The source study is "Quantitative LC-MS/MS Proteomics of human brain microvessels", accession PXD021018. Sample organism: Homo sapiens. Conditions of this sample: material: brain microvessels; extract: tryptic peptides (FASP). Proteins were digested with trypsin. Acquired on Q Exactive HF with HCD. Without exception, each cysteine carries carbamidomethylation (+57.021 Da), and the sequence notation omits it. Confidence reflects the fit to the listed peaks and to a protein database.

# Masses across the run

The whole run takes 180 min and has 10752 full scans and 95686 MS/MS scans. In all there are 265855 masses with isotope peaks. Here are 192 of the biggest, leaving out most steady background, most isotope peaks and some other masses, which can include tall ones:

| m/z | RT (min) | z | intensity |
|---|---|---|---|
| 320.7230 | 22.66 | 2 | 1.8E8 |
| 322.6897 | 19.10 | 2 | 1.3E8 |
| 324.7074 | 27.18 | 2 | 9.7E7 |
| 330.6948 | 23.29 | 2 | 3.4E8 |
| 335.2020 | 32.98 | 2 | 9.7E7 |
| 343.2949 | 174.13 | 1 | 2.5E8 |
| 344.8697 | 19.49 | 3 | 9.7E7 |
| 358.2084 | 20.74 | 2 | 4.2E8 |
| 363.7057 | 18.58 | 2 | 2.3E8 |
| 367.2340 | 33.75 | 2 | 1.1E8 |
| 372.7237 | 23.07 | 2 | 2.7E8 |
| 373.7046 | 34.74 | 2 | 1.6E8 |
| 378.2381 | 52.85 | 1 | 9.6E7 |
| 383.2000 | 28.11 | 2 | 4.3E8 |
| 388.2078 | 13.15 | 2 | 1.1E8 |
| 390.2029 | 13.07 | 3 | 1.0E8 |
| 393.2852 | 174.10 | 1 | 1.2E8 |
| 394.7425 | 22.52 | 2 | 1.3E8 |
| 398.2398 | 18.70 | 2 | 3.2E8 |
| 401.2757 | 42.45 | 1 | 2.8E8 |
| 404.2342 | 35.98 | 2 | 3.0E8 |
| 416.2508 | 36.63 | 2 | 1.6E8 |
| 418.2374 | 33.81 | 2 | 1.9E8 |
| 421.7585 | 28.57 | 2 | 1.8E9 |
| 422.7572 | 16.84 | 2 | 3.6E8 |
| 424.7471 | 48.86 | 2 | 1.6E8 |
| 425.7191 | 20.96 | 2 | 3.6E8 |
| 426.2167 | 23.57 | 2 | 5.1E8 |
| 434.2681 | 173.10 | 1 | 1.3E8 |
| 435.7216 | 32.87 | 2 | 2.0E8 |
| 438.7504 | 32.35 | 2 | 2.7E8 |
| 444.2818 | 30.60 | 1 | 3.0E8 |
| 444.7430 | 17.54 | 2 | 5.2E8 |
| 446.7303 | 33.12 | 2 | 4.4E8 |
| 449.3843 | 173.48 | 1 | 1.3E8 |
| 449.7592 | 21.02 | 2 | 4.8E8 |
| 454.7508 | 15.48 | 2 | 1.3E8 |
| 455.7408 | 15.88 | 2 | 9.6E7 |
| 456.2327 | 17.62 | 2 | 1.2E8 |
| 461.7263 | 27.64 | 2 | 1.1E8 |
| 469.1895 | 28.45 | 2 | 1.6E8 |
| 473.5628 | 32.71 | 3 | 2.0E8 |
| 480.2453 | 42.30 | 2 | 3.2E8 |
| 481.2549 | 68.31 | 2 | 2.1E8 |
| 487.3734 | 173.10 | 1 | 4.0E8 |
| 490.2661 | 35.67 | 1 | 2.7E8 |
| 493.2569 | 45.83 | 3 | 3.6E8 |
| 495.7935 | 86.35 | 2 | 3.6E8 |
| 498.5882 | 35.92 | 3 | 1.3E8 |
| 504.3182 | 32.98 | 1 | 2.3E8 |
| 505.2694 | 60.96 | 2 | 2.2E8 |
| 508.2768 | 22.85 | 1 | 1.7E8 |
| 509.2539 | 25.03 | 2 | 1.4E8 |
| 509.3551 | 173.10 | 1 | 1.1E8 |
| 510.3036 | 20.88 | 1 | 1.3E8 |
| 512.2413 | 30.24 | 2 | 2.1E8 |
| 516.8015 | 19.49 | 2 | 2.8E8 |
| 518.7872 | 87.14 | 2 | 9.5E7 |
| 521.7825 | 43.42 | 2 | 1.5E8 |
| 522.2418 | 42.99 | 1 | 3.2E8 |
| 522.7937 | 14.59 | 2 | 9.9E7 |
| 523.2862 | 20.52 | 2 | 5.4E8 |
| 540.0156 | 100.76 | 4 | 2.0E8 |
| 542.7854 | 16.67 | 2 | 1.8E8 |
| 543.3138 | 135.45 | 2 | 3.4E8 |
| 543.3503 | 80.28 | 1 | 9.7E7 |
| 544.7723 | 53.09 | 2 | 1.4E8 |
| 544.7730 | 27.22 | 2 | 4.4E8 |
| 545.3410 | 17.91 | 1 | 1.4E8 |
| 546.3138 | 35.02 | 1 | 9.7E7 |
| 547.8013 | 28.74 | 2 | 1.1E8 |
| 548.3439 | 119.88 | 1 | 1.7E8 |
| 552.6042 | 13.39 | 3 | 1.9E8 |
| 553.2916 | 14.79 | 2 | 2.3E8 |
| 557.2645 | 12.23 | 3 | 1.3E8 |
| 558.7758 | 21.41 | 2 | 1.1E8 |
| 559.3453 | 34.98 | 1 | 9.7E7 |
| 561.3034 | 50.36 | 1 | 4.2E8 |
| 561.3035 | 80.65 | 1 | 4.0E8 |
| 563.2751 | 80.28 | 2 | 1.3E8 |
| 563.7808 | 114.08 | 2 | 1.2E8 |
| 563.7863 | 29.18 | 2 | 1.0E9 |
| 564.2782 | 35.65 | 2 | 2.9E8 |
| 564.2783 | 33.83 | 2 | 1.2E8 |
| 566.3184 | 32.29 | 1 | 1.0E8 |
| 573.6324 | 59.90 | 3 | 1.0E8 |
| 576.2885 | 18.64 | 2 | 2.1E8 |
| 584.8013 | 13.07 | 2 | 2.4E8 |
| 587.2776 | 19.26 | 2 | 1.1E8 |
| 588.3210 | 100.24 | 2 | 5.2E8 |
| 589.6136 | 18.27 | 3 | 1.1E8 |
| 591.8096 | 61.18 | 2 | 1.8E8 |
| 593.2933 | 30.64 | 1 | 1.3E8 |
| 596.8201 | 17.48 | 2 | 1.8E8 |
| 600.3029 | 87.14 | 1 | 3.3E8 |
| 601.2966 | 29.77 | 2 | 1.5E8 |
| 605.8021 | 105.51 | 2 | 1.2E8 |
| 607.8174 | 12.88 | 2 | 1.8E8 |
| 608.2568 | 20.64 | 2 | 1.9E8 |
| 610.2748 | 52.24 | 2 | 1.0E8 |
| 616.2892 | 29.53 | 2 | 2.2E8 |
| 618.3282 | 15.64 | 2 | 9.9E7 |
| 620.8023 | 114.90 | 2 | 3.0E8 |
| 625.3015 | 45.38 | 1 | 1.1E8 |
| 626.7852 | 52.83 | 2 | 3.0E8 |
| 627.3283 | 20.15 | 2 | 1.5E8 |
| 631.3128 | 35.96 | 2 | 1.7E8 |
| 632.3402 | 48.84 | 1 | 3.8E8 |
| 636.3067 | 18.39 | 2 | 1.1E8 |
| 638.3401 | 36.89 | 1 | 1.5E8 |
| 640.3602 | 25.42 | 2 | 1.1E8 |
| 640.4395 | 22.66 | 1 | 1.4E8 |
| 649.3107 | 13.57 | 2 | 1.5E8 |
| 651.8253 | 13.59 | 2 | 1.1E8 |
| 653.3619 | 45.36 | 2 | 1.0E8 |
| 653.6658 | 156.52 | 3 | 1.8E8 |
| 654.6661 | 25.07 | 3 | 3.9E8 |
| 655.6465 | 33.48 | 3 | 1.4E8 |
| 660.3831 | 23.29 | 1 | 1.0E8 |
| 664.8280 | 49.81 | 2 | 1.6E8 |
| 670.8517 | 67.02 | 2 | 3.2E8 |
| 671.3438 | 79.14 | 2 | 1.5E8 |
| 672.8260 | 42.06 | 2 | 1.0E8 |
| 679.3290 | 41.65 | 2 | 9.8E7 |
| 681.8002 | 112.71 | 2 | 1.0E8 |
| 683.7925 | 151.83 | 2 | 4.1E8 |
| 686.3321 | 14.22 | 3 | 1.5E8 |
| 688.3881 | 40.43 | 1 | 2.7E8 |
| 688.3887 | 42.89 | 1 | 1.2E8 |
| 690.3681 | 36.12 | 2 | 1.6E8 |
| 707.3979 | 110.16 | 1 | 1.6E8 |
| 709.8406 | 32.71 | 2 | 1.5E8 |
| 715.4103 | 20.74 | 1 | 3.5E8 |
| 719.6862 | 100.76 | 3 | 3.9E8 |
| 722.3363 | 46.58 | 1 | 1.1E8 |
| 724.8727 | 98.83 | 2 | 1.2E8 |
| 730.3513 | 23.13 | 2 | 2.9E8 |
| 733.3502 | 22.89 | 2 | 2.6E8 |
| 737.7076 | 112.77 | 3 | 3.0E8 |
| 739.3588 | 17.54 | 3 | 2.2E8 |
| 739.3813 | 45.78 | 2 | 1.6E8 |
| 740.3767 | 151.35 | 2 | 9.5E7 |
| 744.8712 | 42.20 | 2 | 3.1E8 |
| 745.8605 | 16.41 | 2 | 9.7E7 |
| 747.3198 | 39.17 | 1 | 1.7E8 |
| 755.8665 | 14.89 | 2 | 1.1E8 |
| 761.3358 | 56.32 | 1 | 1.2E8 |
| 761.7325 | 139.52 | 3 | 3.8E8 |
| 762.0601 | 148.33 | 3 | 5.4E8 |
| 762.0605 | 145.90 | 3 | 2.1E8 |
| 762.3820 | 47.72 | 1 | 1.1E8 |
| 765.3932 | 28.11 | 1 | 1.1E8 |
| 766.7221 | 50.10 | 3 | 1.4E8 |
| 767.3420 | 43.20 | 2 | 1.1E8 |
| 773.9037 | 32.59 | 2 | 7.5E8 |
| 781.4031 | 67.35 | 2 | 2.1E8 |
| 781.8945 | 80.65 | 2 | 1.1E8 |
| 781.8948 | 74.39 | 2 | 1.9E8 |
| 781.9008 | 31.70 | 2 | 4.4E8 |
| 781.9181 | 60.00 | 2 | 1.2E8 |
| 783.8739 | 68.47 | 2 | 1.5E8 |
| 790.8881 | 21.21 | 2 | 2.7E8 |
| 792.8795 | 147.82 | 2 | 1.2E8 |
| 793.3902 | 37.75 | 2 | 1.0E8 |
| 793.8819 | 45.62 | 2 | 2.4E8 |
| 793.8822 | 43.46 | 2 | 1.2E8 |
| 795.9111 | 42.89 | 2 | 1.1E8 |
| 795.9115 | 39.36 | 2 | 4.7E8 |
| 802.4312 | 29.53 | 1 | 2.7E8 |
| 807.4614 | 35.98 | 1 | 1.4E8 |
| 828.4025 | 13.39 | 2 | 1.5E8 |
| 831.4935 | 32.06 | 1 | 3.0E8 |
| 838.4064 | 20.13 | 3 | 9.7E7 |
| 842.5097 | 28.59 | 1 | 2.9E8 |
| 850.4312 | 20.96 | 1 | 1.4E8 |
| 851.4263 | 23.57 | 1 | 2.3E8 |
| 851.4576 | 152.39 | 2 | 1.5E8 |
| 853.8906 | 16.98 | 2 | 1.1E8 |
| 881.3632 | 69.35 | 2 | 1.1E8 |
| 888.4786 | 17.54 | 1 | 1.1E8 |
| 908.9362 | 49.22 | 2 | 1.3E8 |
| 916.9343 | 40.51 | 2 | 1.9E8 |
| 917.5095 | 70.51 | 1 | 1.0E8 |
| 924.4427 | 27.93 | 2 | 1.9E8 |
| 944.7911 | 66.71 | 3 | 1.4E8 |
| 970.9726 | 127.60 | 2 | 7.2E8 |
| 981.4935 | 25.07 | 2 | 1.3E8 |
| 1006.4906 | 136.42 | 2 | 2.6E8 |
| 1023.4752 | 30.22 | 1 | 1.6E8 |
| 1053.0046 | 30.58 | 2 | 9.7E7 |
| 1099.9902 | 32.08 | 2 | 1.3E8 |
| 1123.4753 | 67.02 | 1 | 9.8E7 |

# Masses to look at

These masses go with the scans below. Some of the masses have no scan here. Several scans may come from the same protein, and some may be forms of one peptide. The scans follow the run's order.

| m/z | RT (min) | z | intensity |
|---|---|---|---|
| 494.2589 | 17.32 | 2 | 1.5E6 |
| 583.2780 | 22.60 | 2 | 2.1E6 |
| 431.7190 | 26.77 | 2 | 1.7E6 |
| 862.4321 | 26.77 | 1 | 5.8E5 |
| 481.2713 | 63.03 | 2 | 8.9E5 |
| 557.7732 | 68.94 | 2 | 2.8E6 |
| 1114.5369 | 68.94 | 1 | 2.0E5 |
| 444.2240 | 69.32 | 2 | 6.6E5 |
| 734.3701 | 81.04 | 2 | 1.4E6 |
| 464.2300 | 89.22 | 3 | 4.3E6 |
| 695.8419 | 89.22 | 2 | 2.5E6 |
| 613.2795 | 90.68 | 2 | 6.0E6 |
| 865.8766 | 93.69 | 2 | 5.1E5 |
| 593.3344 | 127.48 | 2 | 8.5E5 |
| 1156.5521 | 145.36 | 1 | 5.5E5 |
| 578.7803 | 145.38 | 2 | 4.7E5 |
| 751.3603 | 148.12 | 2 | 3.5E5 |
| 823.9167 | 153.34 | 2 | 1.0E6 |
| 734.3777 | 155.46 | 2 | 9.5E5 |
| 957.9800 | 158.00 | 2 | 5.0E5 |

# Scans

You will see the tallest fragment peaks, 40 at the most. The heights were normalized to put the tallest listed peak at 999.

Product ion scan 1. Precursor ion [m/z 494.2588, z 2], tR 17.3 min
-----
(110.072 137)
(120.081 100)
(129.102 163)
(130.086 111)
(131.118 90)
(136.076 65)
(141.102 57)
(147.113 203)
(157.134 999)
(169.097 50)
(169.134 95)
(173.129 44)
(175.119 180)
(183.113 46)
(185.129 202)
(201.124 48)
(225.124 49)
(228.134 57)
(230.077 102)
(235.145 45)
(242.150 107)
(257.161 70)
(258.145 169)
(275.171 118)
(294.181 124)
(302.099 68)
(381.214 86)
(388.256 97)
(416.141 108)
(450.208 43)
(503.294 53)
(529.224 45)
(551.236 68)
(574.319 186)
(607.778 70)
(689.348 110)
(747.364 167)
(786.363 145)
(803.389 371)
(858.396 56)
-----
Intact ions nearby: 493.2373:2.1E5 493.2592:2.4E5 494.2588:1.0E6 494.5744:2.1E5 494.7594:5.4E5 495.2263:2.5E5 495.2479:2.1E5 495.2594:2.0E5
Fragment annotation: 129.102 y1-H2O | 130.086 y1-NH3 | 147.113 y1 | 157.134 a2 | 185.129 b2 | 228.134 int LN | 230.077 int ND | 242.150 int LQ | 257.161 y2-H2O | 258.145 y2-NH3 | 275.171 y2 | 302.099 int DGE | 388.256 y3 | 416.141 int NDGE | 574.319 y5 | 689.348 y6 | 786.363 y7-NH3 | 803.389 y7
Best candidate: ALNDGELQK
Conf.: 99%

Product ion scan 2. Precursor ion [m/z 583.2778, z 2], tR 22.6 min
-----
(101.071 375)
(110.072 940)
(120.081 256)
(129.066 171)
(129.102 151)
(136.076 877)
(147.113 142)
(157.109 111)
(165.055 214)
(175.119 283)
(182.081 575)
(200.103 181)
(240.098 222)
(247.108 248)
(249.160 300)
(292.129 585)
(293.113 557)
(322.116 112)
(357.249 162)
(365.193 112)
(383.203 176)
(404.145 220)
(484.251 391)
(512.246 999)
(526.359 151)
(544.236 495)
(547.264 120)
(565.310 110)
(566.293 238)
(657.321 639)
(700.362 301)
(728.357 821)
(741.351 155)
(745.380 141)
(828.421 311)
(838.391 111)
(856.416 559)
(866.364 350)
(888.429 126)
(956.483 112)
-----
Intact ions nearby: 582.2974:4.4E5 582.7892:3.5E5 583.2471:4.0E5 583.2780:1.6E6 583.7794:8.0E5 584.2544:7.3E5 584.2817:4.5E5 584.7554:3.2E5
Fragment annotation: 101.071 imm(Q) | 136.076 imm(Y) | 182.081 y1 | 292.129 y2-H2O | 293.113 y2-NH3 | 544.236 b4 | 657.321 b5 | 700.362 a6 | 728.357 b6 | 828.421 a7 | 856.416 b7
Best candidate: EREELAQQY
Conf.: 98%

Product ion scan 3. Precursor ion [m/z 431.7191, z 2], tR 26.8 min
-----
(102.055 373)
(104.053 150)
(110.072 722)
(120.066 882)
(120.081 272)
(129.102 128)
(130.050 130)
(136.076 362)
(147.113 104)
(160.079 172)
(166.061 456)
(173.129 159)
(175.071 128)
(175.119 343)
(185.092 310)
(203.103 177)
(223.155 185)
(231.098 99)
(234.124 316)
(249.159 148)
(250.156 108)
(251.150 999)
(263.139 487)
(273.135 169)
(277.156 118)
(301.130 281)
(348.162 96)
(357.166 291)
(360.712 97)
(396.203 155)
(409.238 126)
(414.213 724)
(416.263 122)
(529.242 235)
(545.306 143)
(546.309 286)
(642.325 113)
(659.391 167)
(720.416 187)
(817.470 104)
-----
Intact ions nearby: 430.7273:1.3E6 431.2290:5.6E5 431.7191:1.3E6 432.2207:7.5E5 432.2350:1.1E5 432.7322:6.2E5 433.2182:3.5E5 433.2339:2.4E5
Fragment annotation: 102.055 y1-H2O | 110.072 imm(H) | 120.066 y1 | 136.076 imm(Y) | 203.103 y2-H2O | 223.155 a2 | 249.159 int YL-CO | 251.150 b2 | 273.135 int HY-CO | 277.156 int YL | 301.130 int HY | 396.203 b3-H2O | 414.213 b3 | 529.242 int HYLD | 642.325 b5
Best candidate: IHYLDTT
Conf.: 90%

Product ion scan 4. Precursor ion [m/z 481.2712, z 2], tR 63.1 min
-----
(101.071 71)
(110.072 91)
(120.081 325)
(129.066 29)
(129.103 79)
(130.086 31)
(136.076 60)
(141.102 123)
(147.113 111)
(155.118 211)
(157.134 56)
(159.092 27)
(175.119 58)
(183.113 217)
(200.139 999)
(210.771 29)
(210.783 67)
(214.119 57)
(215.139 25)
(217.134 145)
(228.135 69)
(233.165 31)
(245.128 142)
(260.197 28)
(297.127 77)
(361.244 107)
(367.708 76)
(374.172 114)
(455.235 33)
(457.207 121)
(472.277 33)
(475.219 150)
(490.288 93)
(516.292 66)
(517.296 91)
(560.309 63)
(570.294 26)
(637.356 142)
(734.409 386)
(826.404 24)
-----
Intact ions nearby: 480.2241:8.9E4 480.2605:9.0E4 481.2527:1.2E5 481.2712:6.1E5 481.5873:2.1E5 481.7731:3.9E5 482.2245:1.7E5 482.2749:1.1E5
Fragment annotation: 120.081 imm(F) | 129.103 y1-H2O | 130.086 y1-NH3 | 147.113 y1 | 200.139 a2 | 215.139 int TL | 217.134 int PF-CO | 228.135 b2 | 245.128 int PF | 260.197 y2 | 361.244 y3 | 367.708 y6(2+) | 374.172 int PFE | 472.277 y4-H2O | 475.219 int PFET | 490.288 y4 | 637.356 y5 | 734.409 y6
Best candidate: NIPFETLK
Conf.: 99%

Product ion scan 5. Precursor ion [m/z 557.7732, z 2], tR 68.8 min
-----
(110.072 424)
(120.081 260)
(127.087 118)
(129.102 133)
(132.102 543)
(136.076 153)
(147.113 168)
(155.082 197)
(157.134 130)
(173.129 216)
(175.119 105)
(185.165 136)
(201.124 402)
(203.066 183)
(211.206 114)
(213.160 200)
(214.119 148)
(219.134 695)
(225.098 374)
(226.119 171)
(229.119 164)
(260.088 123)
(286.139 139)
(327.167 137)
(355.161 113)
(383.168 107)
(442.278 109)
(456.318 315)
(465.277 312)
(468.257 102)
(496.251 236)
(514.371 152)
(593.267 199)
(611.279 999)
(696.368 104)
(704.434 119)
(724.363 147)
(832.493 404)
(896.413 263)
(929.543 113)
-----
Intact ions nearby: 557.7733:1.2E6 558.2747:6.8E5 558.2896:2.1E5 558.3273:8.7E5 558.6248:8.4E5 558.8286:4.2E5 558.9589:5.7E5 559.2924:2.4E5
Fragment annotation: 110.072 imm(H) | 132.102 y1 | 201.124 y2-H2O | 203.066 int DS | 219.134 y2 | 225.098 b2 | 229.119 int ID | 260.088 int GDS | 286.139 int GID | 383.168 b4 | 468.257 a5 | 496.251 b5 | 593.267 b6-H2O | 611.279 b6 | 696.368 a7 | 724.363 b7 | 896.413 b9
Best candidate: HSTGIDIGDSL
Conf.: 99%

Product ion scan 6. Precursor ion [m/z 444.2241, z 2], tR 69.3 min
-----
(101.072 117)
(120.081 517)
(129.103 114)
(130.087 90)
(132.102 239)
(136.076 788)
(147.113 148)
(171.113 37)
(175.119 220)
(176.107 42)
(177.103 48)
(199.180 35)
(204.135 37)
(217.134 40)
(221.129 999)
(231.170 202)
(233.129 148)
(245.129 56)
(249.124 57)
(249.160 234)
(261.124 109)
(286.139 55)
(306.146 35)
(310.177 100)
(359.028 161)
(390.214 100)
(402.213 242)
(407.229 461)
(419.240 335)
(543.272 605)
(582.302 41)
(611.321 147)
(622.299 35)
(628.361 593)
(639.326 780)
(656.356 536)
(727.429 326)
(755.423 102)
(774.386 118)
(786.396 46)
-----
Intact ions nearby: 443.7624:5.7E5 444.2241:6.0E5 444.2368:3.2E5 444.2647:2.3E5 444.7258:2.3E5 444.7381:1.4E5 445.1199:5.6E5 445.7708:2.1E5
Fragment annotation: 120.081 imm(F) | 136.076 imm(Y) | 175.119 y1 | 217.134 int PF-CO | 221.129 a2 | 233.129 int YP-CO | 245.129 int PF | 249.124 b2 | 261.124 int YP | 306.146 b3 | 402.213 y3-NH3 | 419.240 y3 | 582.302 y4 | 622.299 y5-NH3 | 639.326 y5 | 786.396 y6
Best candidate: TFGYPFR
Conf.: 98%

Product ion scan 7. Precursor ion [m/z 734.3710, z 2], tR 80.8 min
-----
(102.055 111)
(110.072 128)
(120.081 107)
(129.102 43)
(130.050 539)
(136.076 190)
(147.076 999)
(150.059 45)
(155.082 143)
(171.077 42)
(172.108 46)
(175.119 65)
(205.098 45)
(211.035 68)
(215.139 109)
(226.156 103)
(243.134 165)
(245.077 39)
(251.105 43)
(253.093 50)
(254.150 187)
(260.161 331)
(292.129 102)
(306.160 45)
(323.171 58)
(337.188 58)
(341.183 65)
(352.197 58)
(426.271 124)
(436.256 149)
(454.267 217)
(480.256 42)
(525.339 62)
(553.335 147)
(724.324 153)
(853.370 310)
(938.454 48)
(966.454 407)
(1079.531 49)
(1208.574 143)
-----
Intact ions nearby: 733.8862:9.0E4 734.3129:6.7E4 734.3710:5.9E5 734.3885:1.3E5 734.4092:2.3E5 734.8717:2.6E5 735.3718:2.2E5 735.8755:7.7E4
Fragment annotation: 102.055 imm(E) | 110.072 imm(H) | 130.050 y1-NH3 | 147.076 y1 | 215.139 b2 | 243.134 y2-NH3 | 245.077 int ED | 260.161 y2 | 352.197 b3 | 480.256 b4 | 724.324 b6 | 853.370 b7 | 938.454 a8 | 966.454 b8 | 1079.531 b9 | 1208.574 b10
Best candidate: TIHQEDELIEIQ
Conf.: 99%

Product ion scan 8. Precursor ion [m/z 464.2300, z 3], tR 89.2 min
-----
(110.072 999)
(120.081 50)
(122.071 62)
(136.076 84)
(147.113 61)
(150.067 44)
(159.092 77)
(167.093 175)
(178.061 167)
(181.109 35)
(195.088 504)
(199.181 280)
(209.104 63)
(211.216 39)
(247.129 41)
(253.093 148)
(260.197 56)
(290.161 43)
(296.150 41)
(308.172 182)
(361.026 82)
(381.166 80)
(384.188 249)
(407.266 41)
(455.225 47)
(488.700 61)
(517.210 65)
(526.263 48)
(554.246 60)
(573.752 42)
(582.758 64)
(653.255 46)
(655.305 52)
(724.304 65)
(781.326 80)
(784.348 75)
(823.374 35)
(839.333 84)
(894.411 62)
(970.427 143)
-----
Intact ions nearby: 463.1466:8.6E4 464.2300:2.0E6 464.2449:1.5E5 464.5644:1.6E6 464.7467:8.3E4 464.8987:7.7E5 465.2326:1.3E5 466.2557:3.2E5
Fragment annotation: 110.072 imm(H) | 159.092 imm(W) | 167.093 int GH-CO | 181.109 int AH-CO | 195.088 int GH | 199.181 a2 | 209.104 int AH | 247.129 y2 | 253.093 int HD | 308.172 int LGH | 381.166 int GHW | 384.188 y3 | 455.225 y4 | 526.263 y5 | 554.246 y9(2+) | 573.752 y10-H2O(2+) | 582.758 y10(2+) | 655.305 y6 | 784.348 y7 | 970.427 y8
Best candidate: LLGHWEEAAHDL
Conf.: 99%

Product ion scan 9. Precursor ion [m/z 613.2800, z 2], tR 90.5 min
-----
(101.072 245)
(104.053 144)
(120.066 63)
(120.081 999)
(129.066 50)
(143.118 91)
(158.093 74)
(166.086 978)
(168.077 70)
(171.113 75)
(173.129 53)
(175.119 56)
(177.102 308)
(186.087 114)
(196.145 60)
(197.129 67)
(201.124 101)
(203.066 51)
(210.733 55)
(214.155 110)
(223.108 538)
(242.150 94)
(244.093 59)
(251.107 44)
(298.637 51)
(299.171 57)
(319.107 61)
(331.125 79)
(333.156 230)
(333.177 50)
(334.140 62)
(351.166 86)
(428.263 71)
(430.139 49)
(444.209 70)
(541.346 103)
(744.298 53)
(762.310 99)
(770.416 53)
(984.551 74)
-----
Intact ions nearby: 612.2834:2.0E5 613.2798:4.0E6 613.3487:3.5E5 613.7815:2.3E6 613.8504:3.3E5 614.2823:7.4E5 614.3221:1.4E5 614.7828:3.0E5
Fragment annotation: 101.072 imm(Q) | 120.081 imm(F) | 143.118 int GL-CO | 158.093 int QG-CO | 166.086 y1 | 171.113 int GL | 173.129 a2 | 186.087 int QG | 201.124 b2 | 203.066 int SD | 214.155 int LQ-CO | 223.108 y2 | 242.150 int LQ | 244.093 int DQ | 299.171 int GLQ | 319.107 int CTG | 331.125 int SDQ | 333.156 y3-H2O | 334.140 y3-NH3 | 351.166 y3 | 444.209 b4 | 744.298 b7-H2O | 762.310 b7
Best candidate: LSDQCTGLQGF
Conf.: 99%

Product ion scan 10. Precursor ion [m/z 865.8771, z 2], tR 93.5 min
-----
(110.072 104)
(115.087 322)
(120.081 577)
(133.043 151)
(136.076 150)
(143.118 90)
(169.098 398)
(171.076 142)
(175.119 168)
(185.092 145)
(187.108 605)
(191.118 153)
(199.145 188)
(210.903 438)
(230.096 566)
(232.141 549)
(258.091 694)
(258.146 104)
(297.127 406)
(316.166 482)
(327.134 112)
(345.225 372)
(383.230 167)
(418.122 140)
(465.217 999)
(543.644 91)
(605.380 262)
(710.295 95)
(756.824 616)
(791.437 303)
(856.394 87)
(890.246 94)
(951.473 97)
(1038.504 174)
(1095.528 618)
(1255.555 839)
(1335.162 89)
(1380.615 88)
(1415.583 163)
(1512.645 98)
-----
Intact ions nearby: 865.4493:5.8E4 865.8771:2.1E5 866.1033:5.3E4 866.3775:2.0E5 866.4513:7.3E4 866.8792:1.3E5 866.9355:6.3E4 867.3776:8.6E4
Fragment annotation: 120.081 imm(F) | 133.043 imm(C(cam)) | 169.098 int AP | 175.119 y1 | 191.118 a2 | 230.096 int PC-CO | 232.141 y2 | 258.091 int PC | 316.166 b3 | 345.225 y3 | 418.122 int PCC | 605.380 y5 | 756.824 y13(2+) | 791.437 y7 | 951.473 y8 | 1038.504 y9 | 1095.528 y10 | 1255.555 y11 | 1415.583 y12 | 1512.645 y13
Best candidate: FAPCCGSCGEFIIGR
Conf.: 99%

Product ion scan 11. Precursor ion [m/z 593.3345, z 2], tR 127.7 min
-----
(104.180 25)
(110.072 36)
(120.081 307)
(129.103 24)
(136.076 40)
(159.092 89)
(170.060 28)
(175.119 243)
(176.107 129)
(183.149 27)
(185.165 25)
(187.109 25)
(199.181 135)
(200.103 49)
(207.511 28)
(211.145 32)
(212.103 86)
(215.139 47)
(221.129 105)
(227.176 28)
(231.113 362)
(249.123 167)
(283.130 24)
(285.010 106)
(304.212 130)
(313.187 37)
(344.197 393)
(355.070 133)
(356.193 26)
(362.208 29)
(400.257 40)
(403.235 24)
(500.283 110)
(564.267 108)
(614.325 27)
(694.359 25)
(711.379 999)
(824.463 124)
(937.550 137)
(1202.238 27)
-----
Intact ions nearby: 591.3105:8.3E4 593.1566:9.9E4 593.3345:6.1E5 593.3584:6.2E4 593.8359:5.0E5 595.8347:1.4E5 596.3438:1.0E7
Fragment annotation: 120.081 imm(F) | 175.119 y1 | 183.149 int IP-CO | 199.181 int II-CO | 211.145 int IP | 212.103 int PN | 215.139 int TI | 221.129 a2 | 227.176 int II | 231.113 b2-H2O | 249.123 b2 | 344.197 b3-H2O | 356.193 y6(2+) | 362.208 b3 | 403.235 y3 | 500.283 y4 | 614.325 y5 | 694.359 y6-NH3 | 711.379 y6 | 824.463 y7 | 937.550 y8
Best candidate: FTIIPNPLDR
Conf.: 99%

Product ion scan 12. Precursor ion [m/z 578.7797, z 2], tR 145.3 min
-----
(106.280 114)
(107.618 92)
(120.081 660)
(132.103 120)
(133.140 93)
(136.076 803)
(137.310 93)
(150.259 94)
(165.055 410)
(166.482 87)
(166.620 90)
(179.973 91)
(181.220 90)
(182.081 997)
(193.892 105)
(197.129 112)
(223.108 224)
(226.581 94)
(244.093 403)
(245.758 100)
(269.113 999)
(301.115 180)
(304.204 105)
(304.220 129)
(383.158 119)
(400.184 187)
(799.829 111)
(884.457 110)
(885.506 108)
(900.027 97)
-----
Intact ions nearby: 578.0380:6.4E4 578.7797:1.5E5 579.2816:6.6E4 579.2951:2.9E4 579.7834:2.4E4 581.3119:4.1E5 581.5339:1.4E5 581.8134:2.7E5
Fragment annotation: 120.081 imm(F) | 136.076 imm(Y) | 182.081 y1 | 244.093 b2 | 269.113 y2 | 301.115 b3 | 383.158 b4-NH3 | 400.184 b4
Best candidate: NEGVIEFVSY
Conf.: 99%

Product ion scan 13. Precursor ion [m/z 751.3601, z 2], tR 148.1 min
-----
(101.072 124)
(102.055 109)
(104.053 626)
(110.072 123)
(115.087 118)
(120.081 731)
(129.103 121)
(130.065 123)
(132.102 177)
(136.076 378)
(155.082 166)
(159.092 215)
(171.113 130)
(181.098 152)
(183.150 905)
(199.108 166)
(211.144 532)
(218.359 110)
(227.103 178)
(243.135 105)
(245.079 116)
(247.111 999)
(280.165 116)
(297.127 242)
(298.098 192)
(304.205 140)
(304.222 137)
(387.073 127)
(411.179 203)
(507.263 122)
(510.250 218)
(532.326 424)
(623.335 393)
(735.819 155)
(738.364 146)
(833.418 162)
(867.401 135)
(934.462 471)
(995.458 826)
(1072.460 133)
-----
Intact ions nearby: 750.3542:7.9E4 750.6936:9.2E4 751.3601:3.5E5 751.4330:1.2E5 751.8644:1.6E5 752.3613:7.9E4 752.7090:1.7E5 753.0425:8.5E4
Fragment annotation: 101.072 imm(Q) | 102.055 imm(E) | 104.053 imm(M) | 110.072 imm(H) | 120.081 imm(F) | 297.127 y2 | 298.098 b2 | 411.179 b3 | 507.263 y4 | 510.250 b4 | 623.335 b5 | 738.364 b6 | 867.401 b7 | 995.458 b8
Best candidate: CHLVIDEQPLMF
Conf.: 99%

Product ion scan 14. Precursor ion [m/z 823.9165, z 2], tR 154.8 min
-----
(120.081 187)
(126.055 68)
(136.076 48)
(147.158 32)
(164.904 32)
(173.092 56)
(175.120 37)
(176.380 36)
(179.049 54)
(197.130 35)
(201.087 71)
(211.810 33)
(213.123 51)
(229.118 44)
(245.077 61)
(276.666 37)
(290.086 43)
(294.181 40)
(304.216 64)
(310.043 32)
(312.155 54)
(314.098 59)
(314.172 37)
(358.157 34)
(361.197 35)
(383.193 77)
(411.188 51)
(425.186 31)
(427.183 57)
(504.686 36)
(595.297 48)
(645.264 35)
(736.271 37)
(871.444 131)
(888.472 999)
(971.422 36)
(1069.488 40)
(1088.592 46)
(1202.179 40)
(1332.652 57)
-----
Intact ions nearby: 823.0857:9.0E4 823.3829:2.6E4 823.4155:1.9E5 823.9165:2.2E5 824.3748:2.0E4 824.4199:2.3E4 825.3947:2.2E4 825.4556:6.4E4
Fragment annotation: none made
Best candidate: unknown
A peptide near this m/z would explain some peaks: EALDESIPPVSFWR (2+), giving 175.120 y1 | 201.087 b2 | 314.172 b3 | 361.197 y2 | 595.297 y4 | 888.472 y7 | 1088.592 y9 | 1332.652 y11

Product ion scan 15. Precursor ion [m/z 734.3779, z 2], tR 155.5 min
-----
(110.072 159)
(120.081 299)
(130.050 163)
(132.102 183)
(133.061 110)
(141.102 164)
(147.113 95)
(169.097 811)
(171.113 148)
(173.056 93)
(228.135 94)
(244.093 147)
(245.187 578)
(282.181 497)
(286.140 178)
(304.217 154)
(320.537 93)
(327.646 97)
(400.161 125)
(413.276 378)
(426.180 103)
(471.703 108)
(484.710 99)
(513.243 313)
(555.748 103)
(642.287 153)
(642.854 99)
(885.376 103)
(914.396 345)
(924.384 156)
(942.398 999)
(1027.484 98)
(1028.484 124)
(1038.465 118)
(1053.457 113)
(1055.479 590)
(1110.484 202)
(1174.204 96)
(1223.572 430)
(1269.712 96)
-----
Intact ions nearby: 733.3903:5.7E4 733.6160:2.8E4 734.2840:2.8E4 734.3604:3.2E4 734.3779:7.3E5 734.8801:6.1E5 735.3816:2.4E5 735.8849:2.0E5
Fragment annotation: 110.072 imm(H) | 120.081 imm(F) | 132.102 y1 | 141.102 int PA-CO | 169.097 int PA | 171.113 b2 | 173.056 int GD | 244.093 int DQ | 245.187 y2 | 282.181 int LPA | 286.140 b3 | 400.161 int FDH | 413.276 y4 | 471.703 b8(2+) | 513.243 int FDHL | 914.396 a8 | 924.384 b8-H2O | 942.398 b8 | 1027.484 a9 | 1028.484 a9 M+1 | 1055.479 b9 | 1223.572 b11
Best candidate: IGDQEFDHLPALL
Conf.: 99%

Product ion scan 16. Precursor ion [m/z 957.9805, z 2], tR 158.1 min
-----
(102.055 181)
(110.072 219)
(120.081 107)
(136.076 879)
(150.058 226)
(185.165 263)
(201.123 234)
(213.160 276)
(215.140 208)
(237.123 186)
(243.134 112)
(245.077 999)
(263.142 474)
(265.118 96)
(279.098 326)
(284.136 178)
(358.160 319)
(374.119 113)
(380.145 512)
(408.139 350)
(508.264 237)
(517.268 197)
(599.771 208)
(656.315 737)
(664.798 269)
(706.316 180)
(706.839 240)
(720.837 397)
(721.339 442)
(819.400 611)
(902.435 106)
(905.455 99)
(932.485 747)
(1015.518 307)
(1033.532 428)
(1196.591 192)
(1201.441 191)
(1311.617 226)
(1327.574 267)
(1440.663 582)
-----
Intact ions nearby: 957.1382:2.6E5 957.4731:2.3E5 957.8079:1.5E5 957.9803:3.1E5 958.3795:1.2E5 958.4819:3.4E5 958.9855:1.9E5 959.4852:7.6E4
Fragment annotation: 102.055 imm(E) | 110.072 imm(H) | 136.076 imm(Y) | 150.058 y1 | 185.165 int LV-CO | 213.160 int LV | 215.140 int IT | 237.123 int TY-CO | 243.134 int EL | 245.077 int ED | 263.142 y2 | 265.118 int TY | 279.098 int YD | 358.160 int EDI | 380.145 int TYD | 408.139 int YDE | 508.264 b9-H2O(2+) | 517.268 b9(2+) | 656.315 b11(2+) | 706.316 int PIHNED | 720.837 b12(2+) | 721.339 b12(2+) M+1 | 819.400 b7 | 932.485 b8 | 1015.518 b9-H2O | 1033.532 b9 | 1196.591 b10 | 1311.617 b11 | 1440.663 b12
Best candidate: IPIHNEDITYDELVLM
Conf.: 99%

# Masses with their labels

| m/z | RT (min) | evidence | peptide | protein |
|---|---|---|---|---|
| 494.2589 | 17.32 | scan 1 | ALNDGELQK | ST13P4 (or a close relative) |
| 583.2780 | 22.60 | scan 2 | EREELAQQY | SV2A |
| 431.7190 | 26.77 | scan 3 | IHYLDTT | CRKL (or a close relative) |
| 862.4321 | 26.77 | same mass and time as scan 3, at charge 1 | IHYLDTT | CRKL (or a close relative) |
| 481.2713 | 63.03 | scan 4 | NIPFETLK | AK4 |
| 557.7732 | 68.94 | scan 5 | HSTGIDIGDSL | SLC25A24 |
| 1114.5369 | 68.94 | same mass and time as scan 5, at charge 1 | HSTGIDIGDSL | SLC25A24 |
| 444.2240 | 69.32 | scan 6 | TFGYPFR | SYPL1 |
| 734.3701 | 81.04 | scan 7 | TIHQEDELIEIQ | SV2A |
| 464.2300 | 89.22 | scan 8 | LLGHWEEAAHDL | ST13P4 (or a close relative) |
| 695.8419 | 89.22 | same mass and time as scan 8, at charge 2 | LLGHWEEAAHDL | ST13P4 (or a close relative) |
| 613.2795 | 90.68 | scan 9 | LSDQCTGLQGF | TUBA4A |
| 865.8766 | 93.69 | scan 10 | FAPCCGSCGEFIIGR | LIMS2 |
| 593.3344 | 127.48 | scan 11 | FTIIPNPLDR | HRC |
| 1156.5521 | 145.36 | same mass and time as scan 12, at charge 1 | NEGVIEFVSY | SRSF4 |
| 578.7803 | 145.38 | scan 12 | NEGVIEFVSY | SRSF4 |
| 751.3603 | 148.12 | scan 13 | CHLVIDEQPLMF | LIMS2 |
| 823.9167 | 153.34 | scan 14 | not assigned | - |
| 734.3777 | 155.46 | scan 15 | IGDQEFDHLPALL | CRKL |
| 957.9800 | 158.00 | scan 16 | IPIHNEDITYDELVLM | TFG |

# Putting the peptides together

- Scans 1 and 8: 2 peptides of Putative protein FAM10A4 (ST13P4, Q8IZP2). These scans cover residues 120-128 and 190-201 of its 240 residues. Each could also come from a close relative.
- Scans 2 and 7: 2 peptides of Synaptic vesicle glycoprotein 2A (SV2A, Q7L0J3). These scans cover residues 144-152 and 399-410 of its 742 residues.
- Scans 3 and 15: 2 peptides of Crk-like protein (CRKL, P46109). These scans cover residues 73-85 and 90-96 of its 303 residues. 1 of the peptides could also come from a close relative.
- Scans 10 and 13: 2 peptides of LIM and senescent cell antigen-like-containing domain protein 2 (LIMS2, Q7Z4I7). These scans cover residues 72-86 and 143-154 of its 341 residues.